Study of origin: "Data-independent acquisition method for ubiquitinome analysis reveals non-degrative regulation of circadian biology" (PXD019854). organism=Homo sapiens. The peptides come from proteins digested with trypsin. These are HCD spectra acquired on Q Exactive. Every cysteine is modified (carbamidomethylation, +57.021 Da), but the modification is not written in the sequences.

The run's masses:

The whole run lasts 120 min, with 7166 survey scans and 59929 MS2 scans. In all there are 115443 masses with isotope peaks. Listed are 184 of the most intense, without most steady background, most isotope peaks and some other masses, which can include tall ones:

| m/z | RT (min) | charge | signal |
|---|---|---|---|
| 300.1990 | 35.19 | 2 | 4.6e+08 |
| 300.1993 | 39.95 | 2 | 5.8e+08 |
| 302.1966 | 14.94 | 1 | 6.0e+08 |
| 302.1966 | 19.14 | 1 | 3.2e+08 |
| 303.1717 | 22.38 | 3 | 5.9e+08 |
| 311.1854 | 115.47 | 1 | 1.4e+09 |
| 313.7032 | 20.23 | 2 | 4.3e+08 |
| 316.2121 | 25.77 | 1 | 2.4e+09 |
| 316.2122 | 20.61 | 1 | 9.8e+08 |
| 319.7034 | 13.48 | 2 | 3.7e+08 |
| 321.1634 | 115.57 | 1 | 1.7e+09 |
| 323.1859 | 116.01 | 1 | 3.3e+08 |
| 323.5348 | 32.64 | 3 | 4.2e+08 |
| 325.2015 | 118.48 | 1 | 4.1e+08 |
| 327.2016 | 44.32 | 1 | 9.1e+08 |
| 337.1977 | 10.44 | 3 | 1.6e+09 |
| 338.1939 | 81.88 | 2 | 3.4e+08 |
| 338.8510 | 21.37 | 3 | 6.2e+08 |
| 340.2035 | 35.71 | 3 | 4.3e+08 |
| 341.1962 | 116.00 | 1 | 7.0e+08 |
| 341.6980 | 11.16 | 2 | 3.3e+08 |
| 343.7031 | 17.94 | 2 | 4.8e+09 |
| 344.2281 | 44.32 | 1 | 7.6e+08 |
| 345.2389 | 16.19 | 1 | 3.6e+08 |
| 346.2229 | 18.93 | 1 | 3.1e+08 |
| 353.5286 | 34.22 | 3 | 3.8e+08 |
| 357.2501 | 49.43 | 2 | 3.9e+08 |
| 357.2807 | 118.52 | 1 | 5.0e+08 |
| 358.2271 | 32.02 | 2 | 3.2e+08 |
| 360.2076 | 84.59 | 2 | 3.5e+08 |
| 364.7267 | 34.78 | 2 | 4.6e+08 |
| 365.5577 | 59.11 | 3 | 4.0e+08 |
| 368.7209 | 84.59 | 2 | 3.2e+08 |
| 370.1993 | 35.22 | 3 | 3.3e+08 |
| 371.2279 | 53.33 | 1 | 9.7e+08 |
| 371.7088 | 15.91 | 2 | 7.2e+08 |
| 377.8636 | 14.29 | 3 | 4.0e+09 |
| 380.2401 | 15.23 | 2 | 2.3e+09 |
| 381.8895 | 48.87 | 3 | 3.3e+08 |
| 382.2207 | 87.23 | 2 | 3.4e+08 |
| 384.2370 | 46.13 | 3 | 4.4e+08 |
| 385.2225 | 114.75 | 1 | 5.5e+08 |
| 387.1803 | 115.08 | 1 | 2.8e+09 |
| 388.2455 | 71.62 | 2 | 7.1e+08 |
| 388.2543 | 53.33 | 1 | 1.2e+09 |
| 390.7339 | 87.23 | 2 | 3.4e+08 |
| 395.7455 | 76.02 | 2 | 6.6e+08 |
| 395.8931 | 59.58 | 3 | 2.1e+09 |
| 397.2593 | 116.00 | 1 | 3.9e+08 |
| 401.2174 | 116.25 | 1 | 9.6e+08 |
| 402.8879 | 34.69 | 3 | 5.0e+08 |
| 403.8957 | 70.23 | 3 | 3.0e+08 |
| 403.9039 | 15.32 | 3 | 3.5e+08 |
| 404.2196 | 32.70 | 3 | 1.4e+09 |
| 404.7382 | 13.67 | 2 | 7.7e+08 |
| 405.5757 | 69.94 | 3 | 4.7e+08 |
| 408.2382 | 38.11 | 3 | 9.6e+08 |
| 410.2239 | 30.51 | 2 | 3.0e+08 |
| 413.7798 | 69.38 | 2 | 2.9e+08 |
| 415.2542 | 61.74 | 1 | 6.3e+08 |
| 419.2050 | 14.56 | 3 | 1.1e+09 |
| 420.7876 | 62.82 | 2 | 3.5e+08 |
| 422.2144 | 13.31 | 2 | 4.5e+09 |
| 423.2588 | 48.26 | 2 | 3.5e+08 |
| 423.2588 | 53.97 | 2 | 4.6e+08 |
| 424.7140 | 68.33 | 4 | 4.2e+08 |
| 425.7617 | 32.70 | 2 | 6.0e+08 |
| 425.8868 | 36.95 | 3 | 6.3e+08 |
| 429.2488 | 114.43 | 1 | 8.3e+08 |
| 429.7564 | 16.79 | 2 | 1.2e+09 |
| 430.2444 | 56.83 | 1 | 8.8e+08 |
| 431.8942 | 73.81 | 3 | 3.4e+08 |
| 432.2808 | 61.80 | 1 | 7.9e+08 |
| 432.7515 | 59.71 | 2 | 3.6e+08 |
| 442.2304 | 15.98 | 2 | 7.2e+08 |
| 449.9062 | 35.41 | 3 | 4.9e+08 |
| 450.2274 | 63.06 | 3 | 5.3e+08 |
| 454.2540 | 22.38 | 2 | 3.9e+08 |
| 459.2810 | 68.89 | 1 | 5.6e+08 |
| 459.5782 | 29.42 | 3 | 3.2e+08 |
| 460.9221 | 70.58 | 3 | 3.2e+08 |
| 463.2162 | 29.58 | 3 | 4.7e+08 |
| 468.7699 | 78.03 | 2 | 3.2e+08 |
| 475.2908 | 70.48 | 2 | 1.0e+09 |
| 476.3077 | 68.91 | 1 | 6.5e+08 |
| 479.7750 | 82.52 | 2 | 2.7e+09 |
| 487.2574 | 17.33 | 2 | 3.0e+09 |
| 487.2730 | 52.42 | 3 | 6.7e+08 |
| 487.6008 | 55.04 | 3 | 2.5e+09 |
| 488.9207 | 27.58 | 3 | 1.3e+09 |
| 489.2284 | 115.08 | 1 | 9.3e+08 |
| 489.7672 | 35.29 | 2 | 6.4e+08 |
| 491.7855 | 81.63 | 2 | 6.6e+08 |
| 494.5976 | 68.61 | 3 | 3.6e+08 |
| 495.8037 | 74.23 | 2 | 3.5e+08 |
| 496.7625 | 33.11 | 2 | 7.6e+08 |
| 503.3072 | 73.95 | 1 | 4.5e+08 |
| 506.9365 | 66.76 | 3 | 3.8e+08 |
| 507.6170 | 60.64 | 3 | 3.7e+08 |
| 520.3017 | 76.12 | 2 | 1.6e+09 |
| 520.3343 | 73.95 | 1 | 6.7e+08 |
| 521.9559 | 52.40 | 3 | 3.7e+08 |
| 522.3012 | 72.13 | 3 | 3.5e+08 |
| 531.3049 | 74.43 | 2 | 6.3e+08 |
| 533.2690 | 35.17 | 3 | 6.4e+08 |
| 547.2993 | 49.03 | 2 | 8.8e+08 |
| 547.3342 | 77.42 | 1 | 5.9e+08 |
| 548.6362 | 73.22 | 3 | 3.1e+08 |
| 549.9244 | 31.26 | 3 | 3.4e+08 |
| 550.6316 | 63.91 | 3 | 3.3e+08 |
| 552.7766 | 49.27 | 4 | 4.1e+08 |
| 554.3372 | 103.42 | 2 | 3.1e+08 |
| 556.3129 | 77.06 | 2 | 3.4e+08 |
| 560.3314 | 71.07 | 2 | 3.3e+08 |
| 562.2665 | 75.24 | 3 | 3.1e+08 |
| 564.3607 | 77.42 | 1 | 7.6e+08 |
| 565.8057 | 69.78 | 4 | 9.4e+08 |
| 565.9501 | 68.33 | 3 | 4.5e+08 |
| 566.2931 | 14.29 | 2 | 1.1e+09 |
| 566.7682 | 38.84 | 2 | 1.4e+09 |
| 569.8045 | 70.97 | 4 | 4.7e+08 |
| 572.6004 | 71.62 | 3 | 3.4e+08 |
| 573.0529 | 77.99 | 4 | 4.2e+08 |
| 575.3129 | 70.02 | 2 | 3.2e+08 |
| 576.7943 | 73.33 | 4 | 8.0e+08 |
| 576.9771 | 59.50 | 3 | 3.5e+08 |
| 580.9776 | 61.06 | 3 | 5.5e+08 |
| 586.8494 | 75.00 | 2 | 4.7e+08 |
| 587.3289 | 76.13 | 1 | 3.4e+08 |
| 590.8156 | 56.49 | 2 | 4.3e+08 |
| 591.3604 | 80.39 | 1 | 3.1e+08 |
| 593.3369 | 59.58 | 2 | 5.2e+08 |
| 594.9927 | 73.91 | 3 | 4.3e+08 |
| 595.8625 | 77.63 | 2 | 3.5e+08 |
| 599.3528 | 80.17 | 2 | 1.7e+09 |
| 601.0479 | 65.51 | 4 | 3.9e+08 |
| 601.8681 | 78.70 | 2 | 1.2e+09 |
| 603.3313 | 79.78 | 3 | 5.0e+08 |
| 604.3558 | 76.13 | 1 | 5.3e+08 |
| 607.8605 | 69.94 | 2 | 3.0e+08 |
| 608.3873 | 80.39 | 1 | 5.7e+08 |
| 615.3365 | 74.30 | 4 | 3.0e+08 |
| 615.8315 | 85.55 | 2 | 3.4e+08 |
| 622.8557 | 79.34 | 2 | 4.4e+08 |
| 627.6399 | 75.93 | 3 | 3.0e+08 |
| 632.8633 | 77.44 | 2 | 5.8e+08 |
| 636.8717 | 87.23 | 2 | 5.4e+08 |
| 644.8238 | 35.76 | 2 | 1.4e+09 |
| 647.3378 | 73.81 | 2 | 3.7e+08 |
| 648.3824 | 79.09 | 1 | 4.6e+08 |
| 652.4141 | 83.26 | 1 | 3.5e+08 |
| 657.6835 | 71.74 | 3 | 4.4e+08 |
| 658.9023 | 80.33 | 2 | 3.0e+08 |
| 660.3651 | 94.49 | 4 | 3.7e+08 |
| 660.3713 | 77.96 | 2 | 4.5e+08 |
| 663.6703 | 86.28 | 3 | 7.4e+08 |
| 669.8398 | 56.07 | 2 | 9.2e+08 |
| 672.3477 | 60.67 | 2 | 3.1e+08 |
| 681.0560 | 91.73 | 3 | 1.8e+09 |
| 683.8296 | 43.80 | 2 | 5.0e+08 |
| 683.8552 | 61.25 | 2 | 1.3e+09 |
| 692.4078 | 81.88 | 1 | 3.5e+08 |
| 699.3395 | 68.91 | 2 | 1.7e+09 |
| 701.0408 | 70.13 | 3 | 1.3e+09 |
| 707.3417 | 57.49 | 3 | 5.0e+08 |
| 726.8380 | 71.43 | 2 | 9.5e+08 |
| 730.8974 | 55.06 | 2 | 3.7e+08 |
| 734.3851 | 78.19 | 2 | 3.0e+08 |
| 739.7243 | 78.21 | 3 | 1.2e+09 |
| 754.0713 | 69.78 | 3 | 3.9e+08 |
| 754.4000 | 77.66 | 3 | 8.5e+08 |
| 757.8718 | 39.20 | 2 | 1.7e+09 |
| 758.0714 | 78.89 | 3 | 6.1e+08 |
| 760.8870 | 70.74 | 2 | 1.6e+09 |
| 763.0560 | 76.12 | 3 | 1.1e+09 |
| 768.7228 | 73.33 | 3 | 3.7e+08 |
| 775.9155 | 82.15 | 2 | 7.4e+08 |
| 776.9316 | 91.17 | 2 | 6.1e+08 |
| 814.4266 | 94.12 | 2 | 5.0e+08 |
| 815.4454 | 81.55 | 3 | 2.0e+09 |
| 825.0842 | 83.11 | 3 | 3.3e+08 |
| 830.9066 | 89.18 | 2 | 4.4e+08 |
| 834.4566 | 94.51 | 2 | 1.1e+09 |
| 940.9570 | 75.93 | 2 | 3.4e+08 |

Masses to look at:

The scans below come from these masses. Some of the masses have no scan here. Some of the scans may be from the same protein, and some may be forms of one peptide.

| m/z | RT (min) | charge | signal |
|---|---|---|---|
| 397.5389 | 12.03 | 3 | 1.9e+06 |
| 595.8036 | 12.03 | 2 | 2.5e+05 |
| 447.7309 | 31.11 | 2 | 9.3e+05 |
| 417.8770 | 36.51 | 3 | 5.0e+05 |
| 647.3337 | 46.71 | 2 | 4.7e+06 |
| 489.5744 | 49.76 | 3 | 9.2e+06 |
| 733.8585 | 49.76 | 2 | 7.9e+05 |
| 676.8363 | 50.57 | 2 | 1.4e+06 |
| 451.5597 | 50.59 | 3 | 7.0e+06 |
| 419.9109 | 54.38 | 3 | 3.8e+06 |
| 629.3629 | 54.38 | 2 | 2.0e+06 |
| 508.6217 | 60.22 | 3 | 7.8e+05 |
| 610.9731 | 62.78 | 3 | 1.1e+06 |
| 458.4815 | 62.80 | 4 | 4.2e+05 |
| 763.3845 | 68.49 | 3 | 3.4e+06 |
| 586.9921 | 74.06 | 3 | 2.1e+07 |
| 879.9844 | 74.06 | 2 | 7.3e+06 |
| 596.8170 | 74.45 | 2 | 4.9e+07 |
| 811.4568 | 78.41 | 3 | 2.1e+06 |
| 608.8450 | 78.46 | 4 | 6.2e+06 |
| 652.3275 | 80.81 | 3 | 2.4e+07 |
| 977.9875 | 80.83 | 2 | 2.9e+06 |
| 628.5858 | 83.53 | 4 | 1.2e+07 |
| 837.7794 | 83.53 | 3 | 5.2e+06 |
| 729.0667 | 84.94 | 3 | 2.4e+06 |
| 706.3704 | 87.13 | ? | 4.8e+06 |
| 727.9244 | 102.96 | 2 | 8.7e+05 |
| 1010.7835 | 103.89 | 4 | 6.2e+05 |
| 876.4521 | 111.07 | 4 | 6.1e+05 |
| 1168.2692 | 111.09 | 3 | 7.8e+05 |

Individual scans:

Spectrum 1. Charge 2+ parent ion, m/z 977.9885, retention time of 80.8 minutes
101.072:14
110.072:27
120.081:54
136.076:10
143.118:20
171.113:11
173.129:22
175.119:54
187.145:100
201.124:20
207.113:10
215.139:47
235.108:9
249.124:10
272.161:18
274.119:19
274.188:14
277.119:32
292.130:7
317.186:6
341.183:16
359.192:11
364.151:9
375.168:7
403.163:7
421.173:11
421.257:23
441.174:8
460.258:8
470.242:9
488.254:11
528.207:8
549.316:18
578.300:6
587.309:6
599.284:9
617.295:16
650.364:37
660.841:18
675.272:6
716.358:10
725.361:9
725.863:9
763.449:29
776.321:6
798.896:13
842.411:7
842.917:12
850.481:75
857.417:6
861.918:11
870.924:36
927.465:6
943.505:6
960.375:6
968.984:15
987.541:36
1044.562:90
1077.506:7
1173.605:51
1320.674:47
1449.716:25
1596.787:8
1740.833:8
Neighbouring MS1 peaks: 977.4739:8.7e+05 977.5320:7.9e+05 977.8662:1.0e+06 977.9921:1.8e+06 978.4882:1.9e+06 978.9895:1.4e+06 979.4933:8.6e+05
Assignment: TLGSFEFEGHSLTQFVR - firm
Protein: Serine/threonine-protein kinase mTOR (MTOR, P42345)
Explained peaks: 101.072 [imm Q] | 110.072 [imm H] | 120.081 [imm F] | 143.118 [internal LG-CO] | 171.113 [internal LG] | 173.129 [internal SL-CO] | 175.119 [y1] | 187.145 [a2] | 201.124 [internal SL] | 207.113 [internal SF-CO] | 215.139 [b2] | 235.108 [internal SF] | 249.124 [internal FE-CO] | 272.161 [b3] | 274.119 [internal GSF-H2O] | 274.188 [y2] | 277.119 [internal FE] | 292.130 [internal GSF] | 341.183 [b4-H2O] | 359.192 [b4] | 364.151 [internal SFE] | 421.173 [internal GSFE] | 421.257 [y3] | 488.254 [b5-H2O] | 549.316 [y4] | 578.300 [y10-H2O^2] | 587.309 [y10^2] | 617.295 [b6-H2O] | 650.364 [y5] | 660.841 [y11^2] | 716.358 [y12-H2O^2] | 725.361 [y12^2] | 725.863 [y12^2 isotope] | 763.449 [y6] | 798.896 [y13^2] | 842.411 [y14^2] | 842.917 [y14^2 isotope] | 850.481 [y7] | 861.918 [y15-H2O^2] | 870.924 [y15^2] | 927.465 [y16^2] | 968.984 [parent-H2O^2] | 987.541 [y8] | 1044.562 [y9] | 1173.605 [y10] | 1320.674 [y11] | 1449.716 [y12] | 1596.787 [y13] | 1740.833 [y15]

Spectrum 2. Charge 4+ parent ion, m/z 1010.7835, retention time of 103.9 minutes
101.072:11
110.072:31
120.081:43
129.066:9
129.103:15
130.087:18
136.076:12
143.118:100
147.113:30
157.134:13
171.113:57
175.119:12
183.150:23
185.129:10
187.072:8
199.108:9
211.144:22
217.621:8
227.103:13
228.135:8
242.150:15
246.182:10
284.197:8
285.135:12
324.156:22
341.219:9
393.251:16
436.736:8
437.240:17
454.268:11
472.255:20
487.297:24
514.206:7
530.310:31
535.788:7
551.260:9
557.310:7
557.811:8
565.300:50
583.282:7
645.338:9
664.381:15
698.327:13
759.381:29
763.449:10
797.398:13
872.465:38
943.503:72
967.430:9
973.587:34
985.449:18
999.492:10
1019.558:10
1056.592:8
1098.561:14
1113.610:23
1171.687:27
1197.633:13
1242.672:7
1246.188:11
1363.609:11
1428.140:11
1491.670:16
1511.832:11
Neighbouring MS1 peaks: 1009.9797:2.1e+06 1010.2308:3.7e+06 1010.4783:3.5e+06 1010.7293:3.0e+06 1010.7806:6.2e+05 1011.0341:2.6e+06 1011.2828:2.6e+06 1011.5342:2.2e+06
Assignment: VEN(+0.98)GSETGPLPPELQPLLEGEVK(+114.04)GGPEPTPLVQTFLR - fair; alternatively VENGSETGPLPPELQPLLEGEVK(+114.04)GGPEPTPLVQTFLR at M+1 - speculative
The 1 Da shift has two readings: isotope or deamidation.
Protein: Vitamin K-dependent gamma-carboxylase (GGCX, P38435)
Explained peaks for the leading candidate: 101.072 [imm Q] | 120.081 [imm F] | 175.119 [y1] | 487.297 [y8^2] | 664.381 [y5] | 763.449 [y6] | 973.587 [y8] | 985.449 [b10] | 1171.687 [y10] | 1246.188 [y22^2] | 1511.832 [y14]

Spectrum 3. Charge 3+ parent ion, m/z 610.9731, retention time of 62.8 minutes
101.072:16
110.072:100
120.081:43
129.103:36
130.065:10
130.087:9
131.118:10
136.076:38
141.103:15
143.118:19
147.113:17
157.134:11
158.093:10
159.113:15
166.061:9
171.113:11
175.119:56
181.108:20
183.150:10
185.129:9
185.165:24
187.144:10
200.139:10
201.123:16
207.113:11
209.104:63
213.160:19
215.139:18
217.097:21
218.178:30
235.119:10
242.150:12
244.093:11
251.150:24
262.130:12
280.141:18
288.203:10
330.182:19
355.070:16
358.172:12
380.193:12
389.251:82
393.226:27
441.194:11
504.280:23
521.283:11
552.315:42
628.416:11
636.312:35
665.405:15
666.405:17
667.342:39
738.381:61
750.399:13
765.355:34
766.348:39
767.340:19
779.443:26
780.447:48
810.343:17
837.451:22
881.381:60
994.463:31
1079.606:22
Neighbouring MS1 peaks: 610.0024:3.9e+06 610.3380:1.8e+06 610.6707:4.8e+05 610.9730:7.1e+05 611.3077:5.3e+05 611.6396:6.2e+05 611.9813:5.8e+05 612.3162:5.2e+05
Assignment: LHEWEDALVAYDK(+114.04)K - firm
Protein: Serine/threonine-protein kinase mTOR (MTOR, P42345)
Explained peaks: 110.072 [imm H] | 129.103 [y1-H2O] | 130.087 [y1-NH3] | 136.076 [imm Y] | 147.113 [y1] | 251.150 [b2] | 380.193 [b3] | 389.251 [y2] | 441.194 [b7^2] | 504.280 [y3] | 667.342 [y4] | 738.381 [y5] | 810.343 [b6] | 837.451 [y6] | 881.381 [b7] | 994.463 [b8]

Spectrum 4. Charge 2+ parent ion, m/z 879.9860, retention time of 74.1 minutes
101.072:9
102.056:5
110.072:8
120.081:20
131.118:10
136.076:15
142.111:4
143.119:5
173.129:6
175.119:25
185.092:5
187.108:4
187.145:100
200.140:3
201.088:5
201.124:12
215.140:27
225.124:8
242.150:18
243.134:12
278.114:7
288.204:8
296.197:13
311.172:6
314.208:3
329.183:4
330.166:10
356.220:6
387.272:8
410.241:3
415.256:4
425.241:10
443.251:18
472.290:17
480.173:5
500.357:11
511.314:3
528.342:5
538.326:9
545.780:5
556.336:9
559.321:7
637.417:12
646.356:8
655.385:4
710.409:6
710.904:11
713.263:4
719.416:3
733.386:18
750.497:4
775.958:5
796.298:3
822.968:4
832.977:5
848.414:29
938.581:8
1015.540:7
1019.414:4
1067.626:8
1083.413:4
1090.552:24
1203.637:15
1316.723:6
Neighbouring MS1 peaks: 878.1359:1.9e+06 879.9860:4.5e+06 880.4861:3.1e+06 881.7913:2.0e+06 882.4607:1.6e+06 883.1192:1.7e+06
Assignment: LSLELLK(+114.04)DSSSPSLR - firm
Protein: Serine/threonine-protein kinase mTOR (MTOR, P42345)
Explained peaks: 102.056 [imm E] | 173.129 [a2] | 175.119 [y1] | 201.124 [b2] | 288.204 [y2] | 296.197 [b3-H2O] | 314.208 [b3] | 330.166 [internal SLE] | 356.220 [internal LEL] | 415.256 [a4] | 425.241 [b4-H2O] | 443.251 [b4] | 472.290 [y4] | 528.342 [a5] | 538.326 [b5-H2O] | 545.780 [y9^2] | 556.336 [b5] | 559.321 [y5] | 646.356 [y6] | 733.386 [y7] | 848.414 [y8] | 1090.552 [y9] | 1203.637 [y10] | 1316.723 [y11]

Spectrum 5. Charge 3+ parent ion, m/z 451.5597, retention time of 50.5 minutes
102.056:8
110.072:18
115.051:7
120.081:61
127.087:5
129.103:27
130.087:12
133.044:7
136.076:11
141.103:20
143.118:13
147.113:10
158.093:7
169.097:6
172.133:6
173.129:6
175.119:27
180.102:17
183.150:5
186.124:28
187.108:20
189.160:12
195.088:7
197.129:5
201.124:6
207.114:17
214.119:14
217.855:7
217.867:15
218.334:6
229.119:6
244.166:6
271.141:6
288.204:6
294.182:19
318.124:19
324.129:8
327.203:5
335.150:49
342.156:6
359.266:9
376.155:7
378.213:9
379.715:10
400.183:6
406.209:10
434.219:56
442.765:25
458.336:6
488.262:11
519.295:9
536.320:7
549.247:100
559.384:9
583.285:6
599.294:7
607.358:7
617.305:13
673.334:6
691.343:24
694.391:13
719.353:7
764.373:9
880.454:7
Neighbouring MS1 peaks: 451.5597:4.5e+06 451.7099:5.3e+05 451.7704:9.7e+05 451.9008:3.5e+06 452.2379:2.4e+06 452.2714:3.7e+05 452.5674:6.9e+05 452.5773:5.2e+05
Assignment: K(+114.04)YLDGLDVCR - firm
Protein: Vitamin K-dependent gamma-carboxylase (GGCX, P38435)
Explained peaks: 133.044 [imm C(cam)] | 136.076 [imm Y] | 158.093 [y1-NH3] | 175.119 [y1] | 318.124 [y2-NH3] | 335.150 [y2] | 378.213 [a2] | 406.209 [b2] | 434.219 [y3] | 519.295 [b3] | 549.247 [y4] | 673.334 [b5-H2O] | 691.343 [b5] | 719.353 [y6]

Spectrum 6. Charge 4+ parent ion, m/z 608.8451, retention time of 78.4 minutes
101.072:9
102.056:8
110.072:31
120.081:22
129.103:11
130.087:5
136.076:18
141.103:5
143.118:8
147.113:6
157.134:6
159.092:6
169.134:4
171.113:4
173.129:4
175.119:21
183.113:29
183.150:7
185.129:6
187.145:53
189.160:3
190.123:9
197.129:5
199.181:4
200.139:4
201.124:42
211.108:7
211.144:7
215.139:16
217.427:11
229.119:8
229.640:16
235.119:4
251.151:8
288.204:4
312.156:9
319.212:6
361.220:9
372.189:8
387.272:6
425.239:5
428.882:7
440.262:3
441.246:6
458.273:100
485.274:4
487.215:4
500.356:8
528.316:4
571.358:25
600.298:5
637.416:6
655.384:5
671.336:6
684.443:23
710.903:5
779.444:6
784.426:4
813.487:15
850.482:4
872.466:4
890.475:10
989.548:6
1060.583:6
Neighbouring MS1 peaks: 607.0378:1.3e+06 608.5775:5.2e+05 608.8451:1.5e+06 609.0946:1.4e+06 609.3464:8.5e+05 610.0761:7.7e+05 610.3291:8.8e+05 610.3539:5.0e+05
Assignment: EVTLIHSQVALADK(+114.04)ELLPSVR - good
Protein: Ferroptosis suppressor protein 1 (AIFM2, Q9BRQ8)
Explained peaks: 101.072 [imm Q] | 102.056 [a1] | 110.072 [imm H] | 143.118 [internal VA-CO] | 157.134 [internal AL-CO] | 171.113 [internal VA] | 175.119 [y1] | 183.150 [internal LP-CO] | 185.129 [internal AL] | 187.145 [internal TL-CO] | 197.129 [internal TL-H2O] | 201.124 [a2] | 211.108 [b2-H2O] | 211.144 [internal LP] | 215.139 [internal TL] | 229.119 [b2] | 229.640 [y4^2] | 251.151 [internal IH] | 312.156 [b3-H2O] | 361.220 [y3] | 372.189 [internal K(+114.04)E] | 425.239 [b4-H2O] | 440.262 [y4-H2O] | 441.246 [y4-NH3] | 458.273 [y4] | 485.274 [internal K(+114.04)EL] | 487.215 [internal DK(+114.04)E] | 528.316 [y8^2] | 571.358 [y5] | 600.298 [internal DK(+114.04)EL] | 684.443 [y6] | 813.487 [y7] | 890.475 [b8-H2O] | 989.548 [b9-H2O] | 1060.583 [b10-H2O]

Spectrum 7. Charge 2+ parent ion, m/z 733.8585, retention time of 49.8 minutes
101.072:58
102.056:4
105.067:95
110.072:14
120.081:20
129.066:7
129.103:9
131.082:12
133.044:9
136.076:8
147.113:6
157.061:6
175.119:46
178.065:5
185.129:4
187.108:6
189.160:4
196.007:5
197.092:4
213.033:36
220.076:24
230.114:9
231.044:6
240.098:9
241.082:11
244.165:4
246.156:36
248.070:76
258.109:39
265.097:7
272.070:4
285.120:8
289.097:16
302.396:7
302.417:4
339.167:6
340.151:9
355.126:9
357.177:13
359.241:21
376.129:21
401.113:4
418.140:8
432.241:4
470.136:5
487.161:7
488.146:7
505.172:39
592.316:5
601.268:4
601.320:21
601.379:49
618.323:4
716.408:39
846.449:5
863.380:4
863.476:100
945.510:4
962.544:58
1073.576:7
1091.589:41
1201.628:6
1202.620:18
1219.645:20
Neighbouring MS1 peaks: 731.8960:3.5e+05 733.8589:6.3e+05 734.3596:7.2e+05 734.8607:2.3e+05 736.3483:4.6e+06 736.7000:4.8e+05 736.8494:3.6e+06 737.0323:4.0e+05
Assignment: SCQEVFDK(+114.04)LAR - firm
Protein: Beta-1,4-glucuronyltransferase 1 (B4GAT1, O43505)
Explained peaks: 101.072 [imm Q] | 102.056 [imm E] | 120.081 [imm F] | 133.044 [imm C(cam)] | 175.119 [y1] | 185.129 [internal LA] | 220.076 [a2] | 230.114 [internal QE-CO] | 240.098 [internal QE-H2O] | 246.156 [y2] | 248.070 [b2] | 258.109 [internal QE] | 289.097 [internal CQ] | 339.167 [internal QEV-H2O] | 357.177 [internal QEV] | 359.241 [y3] | 376.129 [b3] | 418.140 [internal CQE] | 432.241 [y6^2] | 487.161 [b4-H2O] | 488.146 [b4-NH3] | 505.172 [b4] | 601.320 [y9-H2O^2] | 601.379 [y4] | 618.323 [internal FDK(+114.04)L] | 716.408 [y5] | 846.449 [y6-NH3] | 863.476 [y6] | 945.510 [y7-NH3] | 962.544 [y7] | 1073.576 [y8-H2O] | 1091.589 [y8] | 1201.628 [y9-H2O] | 1202.620 [y9-NH3] | 1219.645 [y9]

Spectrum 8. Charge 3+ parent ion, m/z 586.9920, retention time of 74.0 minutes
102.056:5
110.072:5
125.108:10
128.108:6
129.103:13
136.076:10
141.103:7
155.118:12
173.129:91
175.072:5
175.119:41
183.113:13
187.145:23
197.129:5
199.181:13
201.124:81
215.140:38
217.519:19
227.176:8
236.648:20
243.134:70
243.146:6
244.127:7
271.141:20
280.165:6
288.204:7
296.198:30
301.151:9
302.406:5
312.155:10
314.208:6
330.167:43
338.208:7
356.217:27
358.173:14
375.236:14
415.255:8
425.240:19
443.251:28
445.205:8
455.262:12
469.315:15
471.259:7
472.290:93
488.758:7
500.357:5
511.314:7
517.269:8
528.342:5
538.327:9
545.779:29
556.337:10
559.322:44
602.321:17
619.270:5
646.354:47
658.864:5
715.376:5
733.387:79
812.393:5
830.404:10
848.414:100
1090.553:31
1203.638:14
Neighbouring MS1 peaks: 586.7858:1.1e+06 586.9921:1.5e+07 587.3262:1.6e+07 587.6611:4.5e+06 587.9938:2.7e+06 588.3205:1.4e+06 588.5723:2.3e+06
The same neutral mass as scan 4, at another charge and at about the same time. The peaks in common include scan 4's y4, y5, y6, y7, y8, y9, y9^2 and y10.
Assignment: LSLELLK(+114.04)DSSSPSLR - firm
Protein: Serine/threonine-protein kinase mTOR (MTOR, P42345)
Explained peaks: 102.056 [imm E] | 173.129 [a2] | 175.072 [internal SS] | 175.119 [y1] | 183.113 [b2-H2O] | 199.181 [internal LL-CO] | 201.124 [b2] | 215.140 [internal LE-CO] | 227.176 [internal LL] | 236.648 [y4^2] | 243.134 [internal LE] | 280.165 [y5^2] | 288.204 [y2] | 296.198 [b3-H2O] | 312.155 [internal SLE-H2O] | 314.208 [b3] | 330.167 [internal SLE] | 338.208 [internal LEL-H2O] | 356.217 [internal LEL] | 358.173 [internal K(+114.04)D] | 375.236 [y3] | 415.255 [a4] | 425.240 [b4-H2O] | 443.251 [b4] | 445.205 [internal K(+114.04)DS] | 455.262 [y4-NH3] | 469.315 [internal LLK(+114.04)] | 471.259 [internal LK(+114.04)D] | 472.290 [y4] | 528.342 [a5] | 538.327 [b5-H2O] | 545.779 [y9^2] | 556.337 [b5] | 559.322 [y5] | 602.321 [y10^2] | 646.354 [y6] | 658.864 [y11^2] | 715.376 [y7-H2O] | 733.387 [y7] | 830.404 [y8-H2O] | 848.414 [y8] | 1090.553 [y9] | 1203.638 [y10]

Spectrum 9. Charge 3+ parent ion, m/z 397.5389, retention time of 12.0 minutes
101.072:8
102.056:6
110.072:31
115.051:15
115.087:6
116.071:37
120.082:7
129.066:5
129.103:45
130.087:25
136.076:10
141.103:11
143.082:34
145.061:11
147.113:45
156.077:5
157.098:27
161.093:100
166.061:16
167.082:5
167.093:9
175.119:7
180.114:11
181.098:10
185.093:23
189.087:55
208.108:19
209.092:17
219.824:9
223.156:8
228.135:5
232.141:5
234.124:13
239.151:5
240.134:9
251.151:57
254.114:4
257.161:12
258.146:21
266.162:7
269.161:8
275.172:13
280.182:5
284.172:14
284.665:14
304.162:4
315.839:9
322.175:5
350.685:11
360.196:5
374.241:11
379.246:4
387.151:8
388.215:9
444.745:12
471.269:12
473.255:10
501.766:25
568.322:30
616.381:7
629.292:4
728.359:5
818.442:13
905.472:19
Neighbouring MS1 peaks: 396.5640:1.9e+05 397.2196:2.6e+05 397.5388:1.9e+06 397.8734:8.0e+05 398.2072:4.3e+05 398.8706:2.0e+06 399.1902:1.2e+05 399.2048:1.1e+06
Assignment: TSPSSDK(+114.04)VQK - firm
Protein: Vitamin K-dependent gamma-carboxylase (GGCX, P38435)
Explained peaks: 101.072 [imm Q] | 129.103 [y1-H2O] | 130.087 [y1-NH3] | 147.113 [y1] | 161.093 [a2] | 189.087 [b2] | 257.161 [y2-H2O] | 258.146 [a3] | 275.172 [y2] | 374.241 [y3] | 387.151 [internal PSSD] | 501.766 [y8^2] | 616.381 [y4] | 629.292 [internal PSSDK(+114.04)] | 728.359 [internal PSSDK(+114.04)V] | 818.442 [y6] | 905.472 [y7]

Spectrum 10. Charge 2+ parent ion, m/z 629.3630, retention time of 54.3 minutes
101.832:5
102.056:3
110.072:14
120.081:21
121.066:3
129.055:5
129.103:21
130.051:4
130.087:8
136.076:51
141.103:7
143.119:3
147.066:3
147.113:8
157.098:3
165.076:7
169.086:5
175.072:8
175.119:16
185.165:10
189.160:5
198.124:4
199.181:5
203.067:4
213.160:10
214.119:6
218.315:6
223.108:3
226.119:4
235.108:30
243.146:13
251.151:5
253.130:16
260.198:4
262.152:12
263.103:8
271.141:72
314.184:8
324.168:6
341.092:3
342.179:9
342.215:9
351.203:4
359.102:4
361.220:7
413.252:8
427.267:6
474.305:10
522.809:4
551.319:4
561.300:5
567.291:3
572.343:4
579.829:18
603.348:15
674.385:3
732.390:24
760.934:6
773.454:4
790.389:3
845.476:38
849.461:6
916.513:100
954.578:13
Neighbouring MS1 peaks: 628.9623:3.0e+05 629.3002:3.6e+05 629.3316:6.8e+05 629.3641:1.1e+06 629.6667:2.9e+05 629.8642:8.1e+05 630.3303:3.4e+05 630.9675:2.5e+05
Assignment: VK(+114.04)ALEELVSR - firm
Protein: TBC1 domain family member 22B (TBC1D22B, Q9NU19)
Explained peaks: 102.056 [imm E] | 175.119 [y1] | 262.152 [y2] | 342.215 [b2] | 361.220 [y3] | 413.252 [b3] | 427.267 [internal K(+114.04)AL] | 474.305 [y4] | 579.829 [y9^2] | 603.348 [y5] | 732.390 [y6] | 845.476 [y7] | 916.513 [y8]

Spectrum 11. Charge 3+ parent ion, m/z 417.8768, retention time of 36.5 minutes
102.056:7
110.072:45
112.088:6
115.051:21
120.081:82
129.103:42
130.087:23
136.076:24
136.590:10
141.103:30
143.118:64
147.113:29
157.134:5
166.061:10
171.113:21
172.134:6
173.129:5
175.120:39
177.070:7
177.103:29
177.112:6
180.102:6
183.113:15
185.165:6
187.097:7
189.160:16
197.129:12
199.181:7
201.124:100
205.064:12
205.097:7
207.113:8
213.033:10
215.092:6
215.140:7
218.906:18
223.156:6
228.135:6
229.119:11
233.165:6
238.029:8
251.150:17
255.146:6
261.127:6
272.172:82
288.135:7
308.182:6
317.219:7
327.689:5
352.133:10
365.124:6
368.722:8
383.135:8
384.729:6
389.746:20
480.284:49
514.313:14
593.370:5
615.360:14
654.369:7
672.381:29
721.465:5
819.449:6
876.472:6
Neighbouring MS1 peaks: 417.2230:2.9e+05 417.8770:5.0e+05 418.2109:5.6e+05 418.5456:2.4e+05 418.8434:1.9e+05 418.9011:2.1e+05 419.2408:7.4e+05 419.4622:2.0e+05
Assignment: DLM(+15.99)GFGTK(+114.04)PR - firm
Protein: Serine/threonine-protein kinase mTOR (MTOR, P42345)
Explained peaks: 112.088 [imm R-NH3] | 120.081 [imm F] | 136.590 [y2^2] | 175.120 [y1] | 201.124 [a2] | 229.119 [b2] | 255.146 [y2-NH3] | 272.172 [y2] | 308.182 [y4^2] | 327.689 [y5-H2O^2] | 352.133 [internal M(+15.99)GF] | 514.313 [y3] | 615.360 [y4] | 654.369 [y5-H2O] | 672.381 [y5] | 819.449 [y6] | 876.472 [y7]

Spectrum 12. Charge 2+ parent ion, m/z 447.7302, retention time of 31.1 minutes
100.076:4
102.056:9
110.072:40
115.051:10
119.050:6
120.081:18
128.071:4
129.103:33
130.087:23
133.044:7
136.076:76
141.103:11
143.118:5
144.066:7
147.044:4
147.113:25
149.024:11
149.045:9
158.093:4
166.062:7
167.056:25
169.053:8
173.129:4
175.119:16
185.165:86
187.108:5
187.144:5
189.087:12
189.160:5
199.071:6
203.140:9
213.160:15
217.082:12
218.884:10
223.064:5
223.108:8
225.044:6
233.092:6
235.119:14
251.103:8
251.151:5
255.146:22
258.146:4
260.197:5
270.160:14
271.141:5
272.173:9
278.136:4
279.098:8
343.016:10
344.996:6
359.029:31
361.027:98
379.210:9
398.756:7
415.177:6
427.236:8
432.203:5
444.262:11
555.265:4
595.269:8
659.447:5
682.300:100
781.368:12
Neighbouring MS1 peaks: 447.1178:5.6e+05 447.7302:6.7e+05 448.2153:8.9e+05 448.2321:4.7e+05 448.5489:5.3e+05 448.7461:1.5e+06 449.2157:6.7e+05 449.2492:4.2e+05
Assignment: LVSYCPR - firm
Protein: Vitamin K-dependent gamma-carboxylase (GGCX, P38435)
Explained peaks: 133.044 [imm C(cam)] | 136.076 [imm Y] | 158.093 [y1-NH3] | 175.119 [y1] | 185.165 [a2] | 213.160 [b2] | 255.146 [y2-NH3] | 272.173 [y2] | 415.177 [y3-NH3] | 432.203 [y3] | 595.269 [y4] | 682.300 [y5] | 781.368 [y6]

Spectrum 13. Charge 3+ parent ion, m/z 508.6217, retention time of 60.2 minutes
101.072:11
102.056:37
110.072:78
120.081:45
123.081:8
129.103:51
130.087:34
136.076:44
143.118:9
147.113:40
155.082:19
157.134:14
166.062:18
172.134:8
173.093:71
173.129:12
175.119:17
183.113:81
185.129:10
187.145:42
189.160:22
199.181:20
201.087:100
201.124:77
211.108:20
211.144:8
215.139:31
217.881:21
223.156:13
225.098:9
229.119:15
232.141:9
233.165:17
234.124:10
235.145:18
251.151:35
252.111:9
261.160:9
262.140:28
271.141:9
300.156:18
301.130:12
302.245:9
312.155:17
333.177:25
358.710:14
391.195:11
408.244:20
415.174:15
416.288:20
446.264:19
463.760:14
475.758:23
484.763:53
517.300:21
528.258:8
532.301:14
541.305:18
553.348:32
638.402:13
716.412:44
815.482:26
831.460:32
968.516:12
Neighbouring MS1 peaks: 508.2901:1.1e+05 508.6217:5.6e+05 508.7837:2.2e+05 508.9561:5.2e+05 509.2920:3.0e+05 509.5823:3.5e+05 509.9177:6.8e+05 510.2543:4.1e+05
Assignment: EVTLIHSQVALADK - firm
Protein: Ferroptosis suppressor protein 1 (AIFM2, Q9BRQ8)
Explained peaks: 101.072 [imm Q] | 102.056 [a1] | 110.072 [imm H] | 129.103 [y1-H2O] | 130.087 [y1-NH3] | 147.113 [y1] | 201.124 [a2] | 211.108 [b2-H2O] | 229.119 [b2] | 262.140 [y2] | 300.156 [internal LAD] | 312.155 [b3-H2O] | 333.177 [y3] | 446.264 [y4] | 475.758 [y9-H2O^2] | 484.763 [y9^2] | 517.300 [y5] | 532.301 [y10-H2O^2] | 541.305 [y10^2] | 831.460 [y8] | 968.516 [y9]

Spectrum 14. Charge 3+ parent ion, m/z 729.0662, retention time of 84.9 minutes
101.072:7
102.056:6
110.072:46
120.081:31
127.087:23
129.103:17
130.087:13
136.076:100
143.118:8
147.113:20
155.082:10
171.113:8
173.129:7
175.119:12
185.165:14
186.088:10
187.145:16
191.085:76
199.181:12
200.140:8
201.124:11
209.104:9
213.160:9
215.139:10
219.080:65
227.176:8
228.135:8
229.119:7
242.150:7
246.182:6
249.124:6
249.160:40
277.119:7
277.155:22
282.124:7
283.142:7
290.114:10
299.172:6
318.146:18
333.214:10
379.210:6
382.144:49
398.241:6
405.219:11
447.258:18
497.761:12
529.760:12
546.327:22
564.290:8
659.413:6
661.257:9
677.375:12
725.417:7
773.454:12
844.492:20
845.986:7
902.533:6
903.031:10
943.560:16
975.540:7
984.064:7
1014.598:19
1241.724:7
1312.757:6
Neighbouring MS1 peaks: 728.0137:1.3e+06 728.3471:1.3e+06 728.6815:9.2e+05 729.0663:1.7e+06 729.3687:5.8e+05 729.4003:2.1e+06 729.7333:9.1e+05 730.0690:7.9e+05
Assignment: M(+15.99)AYLAGLHANIAVANIVNSVK - firm
Protein: Ferroptosis suppressor protein 1 (AIFM2, Q9BRQ8)
Explained peaks: 110.072 [imm H] | 129.103 [y1-H2O] | 130.087 [y1-NH3] | 136.076 [imm Y] | 143.118 [internal GL-CO] | 147.113 [y1] | 155.082 [b2-CH4SO] | 171.113 [internal GL] | 185.165 [internal IV-CO] | 186.088 [internal AN] | 191.085 [a2] | 200.140 [internal NI-CO] | 209.104 [internal HA] | 213.160 [internal IV] | 219.080 [b2] | 228.135 [internal NI] | 242.150 [internal LAG] | 246.182 [y2] | 249.160 [internal YL-CO] | 277.155 [internal YL] | 299.172 [internal ANI] | 318.146 [b3-CH4SO] | 333.214 [y3] | 379.210 [internal AGLH] | 382.144 [b3] | 398.241 [internal NIAV] | 447.258 [y4] | 529.760 [b10^2] | 546.327 [y5] | 659.413 [y6] | 725.417 [y14^2] | 773.454 [y7] | 844.492 [y8] | 845.986 [y17^2] | 902.533 [y18^2] | 903.031 [y18^2 isotope] | 943.560 [y9] | 975.540 [y19-NH3^2] | 984.064 [y19^2] | 1014.598 [y10] | 1241.724 [y12] | 1312.757 [y13]

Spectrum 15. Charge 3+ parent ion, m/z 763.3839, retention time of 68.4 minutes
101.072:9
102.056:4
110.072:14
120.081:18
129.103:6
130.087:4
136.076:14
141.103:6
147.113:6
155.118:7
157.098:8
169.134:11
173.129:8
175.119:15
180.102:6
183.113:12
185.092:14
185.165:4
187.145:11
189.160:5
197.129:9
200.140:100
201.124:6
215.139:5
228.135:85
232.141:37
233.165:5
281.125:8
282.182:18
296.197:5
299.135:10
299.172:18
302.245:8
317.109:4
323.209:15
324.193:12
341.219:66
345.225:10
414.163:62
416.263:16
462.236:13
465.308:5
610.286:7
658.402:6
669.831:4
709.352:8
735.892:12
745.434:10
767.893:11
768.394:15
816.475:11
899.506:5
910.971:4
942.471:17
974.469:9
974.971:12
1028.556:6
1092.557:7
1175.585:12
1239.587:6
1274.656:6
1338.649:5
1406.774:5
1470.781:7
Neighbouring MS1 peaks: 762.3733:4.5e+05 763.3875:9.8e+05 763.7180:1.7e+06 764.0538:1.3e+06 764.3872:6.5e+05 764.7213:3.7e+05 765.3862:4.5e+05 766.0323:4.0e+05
Assignment: NLLPSNDPVVM(+15.99)EM(+15.99)ASK(+114.04)AIGR - firm
Protein: Serine/threonine-protein kinase mTOR (MTOR, P42345)
Explained peaks: 102.056 [imm E] | 157.098 [internal PS-CO] | 169.134 [internal PV-CO] | 175.119 [y1] | 185.092 [internal PS] | 197.129 [internal PV] | 200.140 [a2] | 228.135 [b2] | 232.141 [y2] | 281.125 [internal PSN-H2O] | 296.197 [internal PVV] | 299.135 [internal PSN] | 317.109 [internal SND] | 323.209 [b3-H2O] | 324.193 [b3-NH3] | 341.219 [b3] | 345.225 [y3] | 414.163 [internal PSND] | 416.263 [y4] | 610.286 [internal PSNDPV] | 658.402 [y5] | 669.831 [y11^2] | 735.892 [y13-CH4SO^2] | 745.434 [y6] | 767.893 [y13^2] | 768.394 [y13^2 isotope] | 816.475 [y7] | 899.506 [y8-CH4SO] | 942.471 [y17-CH4SO^2] | 974.469 [y17^2] | 974.971 [y17^2 isotope] | 1028.556 [y9-CH4SO] | 1092.557 [y9] | 1175.585 [y10-CH4SO] | 1239.587 [y10] | 1274.656 [y11-CH4SO] | 1338.649 [y11] | 1470.781 [y13-CH4SO]

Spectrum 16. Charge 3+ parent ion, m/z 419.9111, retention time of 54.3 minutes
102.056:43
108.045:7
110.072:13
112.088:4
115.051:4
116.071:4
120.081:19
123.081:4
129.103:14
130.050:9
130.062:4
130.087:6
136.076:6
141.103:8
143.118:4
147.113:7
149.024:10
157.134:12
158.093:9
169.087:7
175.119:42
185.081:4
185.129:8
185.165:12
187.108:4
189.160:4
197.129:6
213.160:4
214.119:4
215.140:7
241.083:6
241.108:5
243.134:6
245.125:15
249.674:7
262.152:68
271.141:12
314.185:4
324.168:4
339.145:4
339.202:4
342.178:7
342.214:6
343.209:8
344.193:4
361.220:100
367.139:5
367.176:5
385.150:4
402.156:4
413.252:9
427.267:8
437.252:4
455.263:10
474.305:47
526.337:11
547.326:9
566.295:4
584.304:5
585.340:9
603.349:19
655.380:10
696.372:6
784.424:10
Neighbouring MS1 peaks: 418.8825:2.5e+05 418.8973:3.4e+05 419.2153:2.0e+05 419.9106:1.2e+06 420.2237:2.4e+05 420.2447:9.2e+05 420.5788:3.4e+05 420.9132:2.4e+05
Same neutral mass as scan 10, at another charge and at about the same time. Shared peaks include that scan's b2, b3, y1, y2, y3, y4 and y5.
Assignment: VK(+114.04)ALEELVSR - firm
Protein: TBC1 domain family member 22B (TBC1D22B, Q9NU19)
Explained peaks: 102.056 [imm E] | 112.088 [imm R-NH3] | 157.134 [internal AL-CO] | 158.093 [y1-NH3] | 175.119 [y1] | 185.129 [internal AL] | 185.165 [internal LV-CO] | 187.108 [internal VS] | 213.160 [internal LV] | 215.140 [internal LE-CO] | 243.134 [internal LE] | 245.125 [y2-NH3] | 262.152 [y2] | 314.185 [internal K(+114.04)A] | 342.214 [b2] | 343.209 [y3-H2O] | 344.193 [y3-NH3] | 361.220 [y3] | 413.252 [b3] | 427.267 [internal K(+114.04)AL] | 474.305 [y4] | 526.337 [b4] | 585.340 [y5-H2O] | 603.349 [y5] | 655.380 [b5] | 784.424 [b6]

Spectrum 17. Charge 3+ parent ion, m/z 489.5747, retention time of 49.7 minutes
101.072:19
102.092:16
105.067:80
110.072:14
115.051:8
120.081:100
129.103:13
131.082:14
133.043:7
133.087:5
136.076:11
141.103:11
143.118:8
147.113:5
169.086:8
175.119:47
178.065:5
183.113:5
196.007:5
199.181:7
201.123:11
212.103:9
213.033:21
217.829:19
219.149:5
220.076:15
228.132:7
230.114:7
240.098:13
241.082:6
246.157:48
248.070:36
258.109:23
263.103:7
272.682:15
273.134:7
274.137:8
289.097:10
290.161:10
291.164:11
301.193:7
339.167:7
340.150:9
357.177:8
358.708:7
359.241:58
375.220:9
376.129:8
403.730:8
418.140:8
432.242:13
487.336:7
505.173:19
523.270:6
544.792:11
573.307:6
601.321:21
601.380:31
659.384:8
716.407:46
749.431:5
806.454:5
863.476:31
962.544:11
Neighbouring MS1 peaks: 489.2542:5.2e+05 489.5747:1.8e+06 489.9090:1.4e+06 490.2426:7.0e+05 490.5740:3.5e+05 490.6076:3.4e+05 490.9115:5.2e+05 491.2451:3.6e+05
Same neutral mass as scan 7, at another charge and at about the same time. The peaks in common include scan 7's y1, y2, y3, y4, y5, y6, y6^2 and y7.
Assignment: SCQEVFDK(+114.04)LAR - firm
Protein: Beta-1,4-glucuronyltransferase 1 (B4GAT1, O43505)
Explained peaks: 101.072 [imm Q] | 120.081 [imm F] | 133.043 [imm C(cam)] | 175.119 [y1] | 220.076 [a2] | 230.114 [internal QE-CO] | 240.098 [internal QE-H2O] | 246.157 [y2] | 248.070 [b2] | 258.109 [internal QE] | 263.103 [internal FD] | 289.097 [internal CQ] | 301.193 [y4^2] | 339.167 [internal QEV-H2O] | 357.177 [internal QEV] | 358.708 [y5^2] | 359.241 [y3] | 376.129 [b3] | 418.140 [internal CQE] | 432.242 [y6^2] | 505.173 [b4] | 601.321 [y9-H2O^2] | 601.380 [y4] | 716.407 [y5] | 863.476 [y6] | 962.544 [y7]

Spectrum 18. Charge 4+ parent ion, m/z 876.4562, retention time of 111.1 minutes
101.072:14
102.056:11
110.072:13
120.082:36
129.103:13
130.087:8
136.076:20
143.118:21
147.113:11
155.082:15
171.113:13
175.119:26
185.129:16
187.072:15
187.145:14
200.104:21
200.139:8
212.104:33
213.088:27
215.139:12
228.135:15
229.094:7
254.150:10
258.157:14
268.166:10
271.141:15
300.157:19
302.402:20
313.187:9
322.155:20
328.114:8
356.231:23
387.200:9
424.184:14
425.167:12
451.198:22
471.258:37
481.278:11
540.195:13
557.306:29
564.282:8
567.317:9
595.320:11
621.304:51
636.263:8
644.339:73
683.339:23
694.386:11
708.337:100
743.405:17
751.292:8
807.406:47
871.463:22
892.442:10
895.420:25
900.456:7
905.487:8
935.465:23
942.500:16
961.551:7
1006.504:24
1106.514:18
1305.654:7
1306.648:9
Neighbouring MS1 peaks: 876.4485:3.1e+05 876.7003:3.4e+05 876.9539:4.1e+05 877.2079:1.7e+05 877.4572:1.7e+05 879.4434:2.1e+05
Assignment: LK(+114.04)DPDPDPNPGVINNVLATIGELAQVSGLEM(+15.99)R - firm
Protein: Serine/threonine-protein kinase mTOR (MTOR, P42345)
Explained peaks: 101.072 [imm Q] | 102.056 [imm E] | 175.119 [y1] | 254.150 [internal PGV] | 258.157 [y2-CH4SO] | 300.157 [internal IGE] | 313.187 [internal LAQ] | 322.155 [y2] | 328.114 [internal DPD] | 356.231 [b2] | 387.200 [y3-CH4SO] | 424.184 [internal PDPN] | 425.167 [internal DPDP] | 451.198 [y3] | 471.258 [b3] | 481.278 [internal PGVIN] | 557.306 [y5-CH4SO] | 564.282 [y4] | 595.320 [internal PGVINN] | 621.304 [y5] | 636.263 [internal PDPDPN] | 644.339 [y6-CH4SO] | 683.339 [b5] | 708.337 [y6] | 743.405 [y7-CH4SO] | 807.406 [y7] | 871.463 [y8-CH4SO] | 895.420 [b7] | 900.456 [b16^2] | 935.465 [y8] | 942.500 [y9-CH4SO] | 1006.504 [y9] | 1106.514 [b9] | 1305.654 [y12] | 1306.648 [y12 isotope]

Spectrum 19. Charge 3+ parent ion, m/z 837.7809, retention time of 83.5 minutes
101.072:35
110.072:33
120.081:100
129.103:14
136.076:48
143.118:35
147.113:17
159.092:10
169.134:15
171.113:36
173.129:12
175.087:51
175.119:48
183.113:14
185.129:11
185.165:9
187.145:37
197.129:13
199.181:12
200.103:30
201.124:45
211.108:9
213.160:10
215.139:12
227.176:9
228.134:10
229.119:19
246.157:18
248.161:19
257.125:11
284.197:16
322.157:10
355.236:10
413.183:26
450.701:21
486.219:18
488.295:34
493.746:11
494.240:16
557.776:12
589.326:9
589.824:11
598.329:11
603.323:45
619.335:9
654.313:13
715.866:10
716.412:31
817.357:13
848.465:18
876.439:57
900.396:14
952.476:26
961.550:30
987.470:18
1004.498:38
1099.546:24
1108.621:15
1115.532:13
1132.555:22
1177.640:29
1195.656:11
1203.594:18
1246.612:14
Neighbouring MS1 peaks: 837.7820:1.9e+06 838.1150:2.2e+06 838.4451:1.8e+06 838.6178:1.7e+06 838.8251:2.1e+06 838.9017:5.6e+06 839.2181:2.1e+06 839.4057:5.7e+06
Assignment: AVLALHQDLFSLAQQCIDK(+114.04)AR - firm
Protein: Serine/threonine-protein kinase mTOR (MTOR, P42345)
Explained peaks: 101.072 [imm Q] | 110.072 [imm H] | 120.081 [imm F] | 143.118 [a2] | 171.113 [b2] | 173.129 [internal SL-CO] | 175.119 [y1] | 183.113 [internal SL-H2O] | 185.129 [internal LA] | 185.165 [internal VL-CO] | 200.103 [internal AQ] | 201.124 [internal SL] | 213.160 [internal VL] | 229.119 [internal DL] | 246.157 [y2] | 257.125 [internal QQ] | 284.197 [b3] | 355.236 [b4] | 488.295 [y3] | 493.746 [y7-H2O^2] | 494.240 [y7-NH3^2] | 557.776 [y8-H2O^2] | 589.326 [b11-H2O^2] | 589.824 [b11-H2O^2 isotope] | 598.329 [b11^2] | 603.323 [y4] | 716.412 [y5] | 848.465 [b8] | 876.439 [y6] | 961.550 [b9] | 987.470 [y7-NH3] | 1004.498 [y7] | 1108.621 [b10] | 1115.532 [y8-NH3] | 1132.555 [y8] | 1177.640 [b11-H2O] | 1195.656 [b11] | 1203.594 [y9]

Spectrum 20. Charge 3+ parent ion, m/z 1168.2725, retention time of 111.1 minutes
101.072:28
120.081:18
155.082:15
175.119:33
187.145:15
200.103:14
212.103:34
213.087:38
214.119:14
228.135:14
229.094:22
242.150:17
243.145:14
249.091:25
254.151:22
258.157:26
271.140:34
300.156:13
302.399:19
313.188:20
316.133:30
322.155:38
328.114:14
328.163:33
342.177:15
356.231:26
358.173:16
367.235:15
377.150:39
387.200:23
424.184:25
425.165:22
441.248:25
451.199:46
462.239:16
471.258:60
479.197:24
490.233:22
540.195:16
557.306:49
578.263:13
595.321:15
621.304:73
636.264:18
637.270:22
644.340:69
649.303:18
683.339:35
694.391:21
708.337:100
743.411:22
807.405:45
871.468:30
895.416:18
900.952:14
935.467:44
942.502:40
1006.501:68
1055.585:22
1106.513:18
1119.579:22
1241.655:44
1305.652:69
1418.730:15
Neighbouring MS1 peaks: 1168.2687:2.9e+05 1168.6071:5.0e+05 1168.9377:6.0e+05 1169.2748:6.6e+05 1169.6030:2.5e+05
The same neutral mass as scan 18, at another charge and at about the same time. Recurring here: scan 18's y2, y3, y5, y6, y7, y8, y9 and y12.
Assignment: LK(+114.04)DPDPDPNPGVINNVLATIGELAQVSGLEM(+15.99)R - firm
Protein: Serine/threonine-protein kinase mTOR (MTOR, P42345)
Explained peaks: 101.072 [imm Q] | 175.119 [y1] | 254.151 [internal PGV] | 258.157 [y2-CH4SO] | 300.156 [internal IGE] | 313.188 [internal LAQ] | 322.155 [y2] | 328.114 [internal DPD] | 328.163 [internal NNV] | 342.177 [internal INN] | 356.231 [b2] | 367.235 [internal PGVI] | 387.200 [y3-CH4SO] | 424.184 [internal PDPN] | 425.165 [internal DPDP] | 441.248 [internal VINN] | 451.199 [y3] | 471.258 [b3] | 557.306 [y5-CH4SO] | 595.321 [internal PGVINN] | 621.304 [y5] | 636.264 [internal PDPDPN] | 644.340 [y6-CH4SO] | 683.339 [b5] | 708.337 [y6] | 743.411 [y7-CH4SO] | 807.405 [y7] | 871.468 [y8-CH4SO] | 895.416 [b7] | 935.467 [y8] | 942.502 [y9-CH4SO] | 1006.501 [y9] | 1055.585 [y10-CH4SO] | 1106.513 [b9] | 1119.579 [y10] | 1241.655 [y12-CH4SO] | 1305.652 [y12] | 1418.730 [y13]

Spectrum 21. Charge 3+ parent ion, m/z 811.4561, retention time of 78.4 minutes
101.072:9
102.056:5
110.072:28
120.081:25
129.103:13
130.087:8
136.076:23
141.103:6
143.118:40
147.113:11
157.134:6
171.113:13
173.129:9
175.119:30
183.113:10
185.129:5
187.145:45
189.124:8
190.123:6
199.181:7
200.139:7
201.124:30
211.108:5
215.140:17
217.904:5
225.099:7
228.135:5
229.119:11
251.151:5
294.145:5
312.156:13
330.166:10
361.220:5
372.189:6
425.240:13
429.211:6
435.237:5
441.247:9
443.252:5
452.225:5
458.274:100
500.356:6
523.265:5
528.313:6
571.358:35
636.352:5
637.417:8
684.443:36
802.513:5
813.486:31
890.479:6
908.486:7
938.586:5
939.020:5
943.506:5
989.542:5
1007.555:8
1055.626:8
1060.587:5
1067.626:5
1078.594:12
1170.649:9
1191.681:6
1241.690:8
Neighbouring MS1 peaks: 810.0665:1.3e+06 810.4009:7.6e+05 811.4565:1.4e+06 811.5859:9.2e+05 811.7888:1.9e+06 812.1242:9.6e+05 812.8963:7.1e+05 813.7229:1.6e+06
The same neutral mass as scan 6, in a different charge state and at about the same time. Shared peaks include scan 6's b2, y1, y3, y4, y5, y6, y7 and y8^2.
Assignment: EVTLIHSQVALADK(+114.04)ELLPSVR - firm
Protein: Ferroptosis suppressor protein 1 (AIFM2, Q9BRQ8)
Explained peaks: 101.072 [imm Q] | 102.056 [a1] | 110.072 [imm H] | 143.118 [internal VA-CO] | 157.134 [internal AL-CO] | 171.113 [internal VA] | 175.119 [y1] | 185.129 [internal AL] | 187.145 [internal TL-CO] | 200.139 [internal QV-CO] | 201.124 [a2] | 211.108 [b2-H2O] | 215.140 [internal TL] | 225.099 [internal HS] | 228.135 [internal QV] | 229.119 [b2] | 251.151 [internal IH] | 312.156 [b3-H2O] | 330.166 [b3] | 361.220 [y3] | 372.189 [internal K(+114.04)E] | 425.240 [b4-H2O] | 429.211 [internal ADK(+114.04)] | 441.247 [y4-NH3] | 443.252 [b4] | 452.225 [internal HSQV] | 458.274 [y4] | 528.313 [y8^2] | 571.358 [y5] | 684.443 [y6] | 813.486 [y7] | 890.479 [b8-H2O] | 908.486 [b8] | 939.020 [y16^2] | 989.542 [b9-H2O] | 1007.555 [b9] | 1055.626 [y8] | 1060.587 [b10-H2O] | 1078.594 [b10] | 1170.649 [y9] | 1191.681 [b11] | 1241.690 [y10]

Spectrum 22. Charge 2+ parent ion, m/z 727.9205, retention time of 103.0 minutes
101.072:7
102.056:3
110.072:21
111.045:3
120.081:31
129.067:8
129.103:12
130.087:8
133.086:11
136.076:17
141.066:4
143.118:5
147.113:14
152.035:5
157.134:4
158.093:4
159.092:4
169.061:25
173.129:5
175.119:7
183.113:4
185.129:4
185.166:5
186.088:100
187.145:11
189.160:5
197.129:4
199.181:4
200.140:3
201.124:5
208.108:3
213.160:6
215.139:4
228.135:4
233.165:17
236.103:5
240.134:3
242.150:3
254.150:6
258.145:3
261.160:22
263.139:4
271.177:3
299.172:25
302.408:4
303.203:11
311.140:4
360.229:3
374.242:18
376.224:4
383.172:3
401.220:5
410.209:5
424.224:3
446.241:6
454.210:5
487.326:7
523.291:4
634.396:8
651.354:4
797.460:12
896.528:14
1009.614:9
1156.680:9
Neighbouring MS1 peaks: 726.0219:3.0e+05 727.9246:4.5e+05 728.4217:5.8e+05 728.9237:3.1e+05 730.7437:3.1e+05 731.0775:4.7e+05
Assignment: GQIFIVYFIAGVK - good
Protein: Vitamin K-dependent gamma-carboxylase (GGCX, P38435)
Explained peaks: 101.072 [imm Q] | 120.081 [imm F] | 129.067 [internal AG] | 129.103 [y1-H2O] | 130.087 [y1-NH3] | 136.076 [imm Y] | 147.113 [y1] | 157.134 [internal IA-CO] | 158.093 [a2] | 169.061 [b2-NH3] | 185.129 [internal IA] | 185.166 [internal IV-CO] | 186.088 [b2] | 213.160 [internal IV] | 228.135 [internal AGV] | 233.165 [internal IF-CO] | 242.150 [internal QI] | 261.160 [internal IF] | 263.139 [internal VY] | 271.177 [a3] | 299.172 [b3] | 303.203 [y3] | 311.140 [internal YF] | 360.229 [internal FIV] | 374.242 [y4] | 376.224 [internal IVY] | 410.209 [internal VYF] | 424.224 [internal YFI] | 446.241 [b4] | 487.326 [y5] | 523.291 [internal FIVY] | 634.396 [y6] | 797.460 [y7] | 896.528 [y8] | 1009.614 [y9] | 1156.680 [y10]

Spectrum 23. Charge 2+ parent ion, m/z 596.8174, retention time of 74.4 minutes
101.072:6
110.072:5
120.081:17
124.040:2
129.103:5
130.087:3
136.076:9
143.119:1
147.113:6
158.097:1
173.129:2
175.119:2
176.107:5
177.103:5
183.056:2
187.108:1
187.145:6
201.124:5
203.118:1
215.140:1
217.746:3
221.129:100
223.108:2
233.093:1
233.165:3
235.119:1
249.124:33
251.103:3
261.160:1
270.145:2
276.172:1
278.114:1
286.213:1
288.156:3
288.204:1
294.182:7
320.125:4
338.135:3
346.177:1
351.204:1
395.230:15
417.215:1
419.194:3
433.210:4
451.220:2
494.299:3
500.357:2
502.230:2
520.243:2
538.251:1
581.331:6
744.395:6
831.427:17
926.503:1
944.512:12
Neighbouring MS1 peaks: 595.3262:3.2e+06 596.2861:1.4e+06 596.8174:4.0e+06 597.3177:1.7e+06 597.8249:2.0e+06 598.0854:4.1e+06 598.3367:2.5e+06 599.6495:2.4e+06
Assignment: TFISYSVTFK - firm
Protein: Ferroptosis suppressor protein 1 (AIFM2, Q9BRQ8)
Explained peaks: 120.081 [imm F] | 129.103 [y1-H2O] | 130.087 [y1-NH3] | 136.076 [imm Y] | 147.113 [y1] | 173.129 [internal IS-CO] | 187.108 [internal SV] | 201.124 [internal IS] | 221.129 [a2] | 223.108 [internal SY-CO] | 233.093 [internal SY-H2O] | 233.165 [internal FI-CO] | 249.124 [b2] | 251.103 [internal SY] | 261.160 [internal FI] | 270.145 [internal SVT-H2O] | 276.172 [y2-H2O] | 288.156 [internal SVT] | 294.182 [y2] | 320.125 [internal SYS-H2O] | 338.135 [internal SYS] | 395.230 [y3] | 451.220 [internal ISYS] | 494.299 [y4] | 581.331 [y5] | 744.395 [y6] | 831.427 [y7] | 926.503 [y8-H2O] | 944.512 [y8]

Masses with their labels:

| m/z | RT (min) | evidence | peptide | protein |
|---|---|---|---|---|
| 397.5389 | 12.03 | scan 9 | TSPSSDK(+114.04)VQK | GGCX |
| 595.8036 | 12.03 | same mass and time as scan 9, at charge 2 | TSPSSDK(+114.04)VQK | GGCX |
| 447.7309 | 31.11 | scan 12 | LVSYCPR | GGCX |
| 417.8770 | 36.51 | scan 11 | DLM(+15.99)GFGTK(+114.04)PR | MTOR |
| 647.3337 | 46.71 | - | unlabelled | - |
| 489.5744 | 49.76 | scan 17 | SCQEVFDK(+114.04)LAR | B4GAT1 |
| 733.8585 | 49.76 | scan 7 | SCQEVFDK(+114.04)LAR | B4GAT1 |
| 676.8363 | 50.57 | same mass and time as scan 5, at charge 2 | K(+114.04)YLDGLDVCR | GGCX |
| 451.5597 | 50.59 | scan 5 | K(+114.04)YLDGLDVCR | GGCX |
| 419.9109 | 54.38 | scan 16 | VK(+114.04)ALEELVSR | TBC1D22B |
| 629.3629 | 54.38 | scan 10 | VK(+114.04)ALEELVSR | TBC1D22B |
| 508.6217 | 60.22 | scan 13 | EVTLIHSQVALADK | AIFM2 |
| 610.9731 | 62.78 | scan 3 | LHEWEDALVAYDK(+114.04)K | MTOR |
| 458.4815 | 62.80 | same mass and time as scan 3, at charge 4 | LHEWEDALVAYDK(+114.04)K | MTOR |
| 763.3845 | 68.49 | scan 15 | NLLPSNDPVVM(+15.99)EM(+15.99)ASK(+114.04)AIGR | MTOR |
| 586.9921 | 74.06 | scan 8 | LSLELLK(+114.04)DSSSPSLR | MTOR |
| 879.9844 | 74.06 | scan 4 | LSLELLK(+114.04)DSSSPSLR | MTOR |
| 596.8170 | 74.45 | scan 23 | TFISYSVTFK | AIFM2 |
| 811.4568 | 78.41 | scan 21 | EVTLIHSQVALADK(+114.04)ELLPSVR | AIFM2 |
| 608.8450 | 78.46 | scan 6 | EVTLIHSQVALADK(+114.04)ELLPSVR | AIFM2 |
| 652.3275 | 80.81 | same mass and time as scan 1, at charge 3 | TLGSFEFEGHSLTQFVR | MTOR |
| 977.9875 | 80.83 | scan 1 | TLGSFEFEGHSLTQFVR | MTOR |
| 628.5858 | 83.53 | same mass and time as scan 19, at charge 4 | AVLALHQDLFSLAQQCIDK(+114.04)AR | MTOR |
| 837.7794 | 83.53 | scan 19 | AVLALHQDLFSLAQQCIDK(+114.04)AR | MTOR |
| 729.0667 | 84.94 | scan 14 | M(+15.99)AYLAGLHANIAVANIVNSVK | AIFM2 |
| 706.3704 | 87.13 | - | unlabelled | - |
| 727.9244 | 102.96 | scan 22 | GQIFIVYFIAGVK | GGCX |
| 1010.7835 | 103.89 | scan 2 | VEN(+0.98)GSETGPLPPELQPLLEGEVK(+114.04)GGPEPTPLVQTFLR (uncertain) | GGCX |
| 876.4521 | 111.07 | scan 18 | LK(+114.04)DPDPDPNPGVINNVLATIGELAQVSGLEM(+15.99)R | MTOR |
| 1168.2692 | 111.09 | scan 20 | LK(+114.04)DPDPDPNPGVINNVLATIGELAQVSGLEM(+15.99)R | MTOR |

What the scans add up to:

- Scans 1, 3, 4, 8, 11, 15, 18, 19 and 20: 7 peptides of Serine/threonine-protein kinase mTOR (MTOR, P42345). These scans cover residues 113-132, 302-311, 588-604, 783-814, 1287-1301, 1453-1466 and 1548-1568 of its 2549 residues.
- Scans 2, 5, 9, 12 and 22: 5 peptides of Vitamin K-dependent gamma-carboxylase (GGCX, P38435). These scans cover residues 10-19, 91-100, 205-217, 319-325 and 625-661 of its 758 residues.
- Scans 6, 13, 14, 21 and 23: 4 peptides of Ferroptosis suppressor protein 1 (AIFM2, Q9BRQ8). These scans cover residues 65-74, 169-189 and 294-314 of its 373 residues.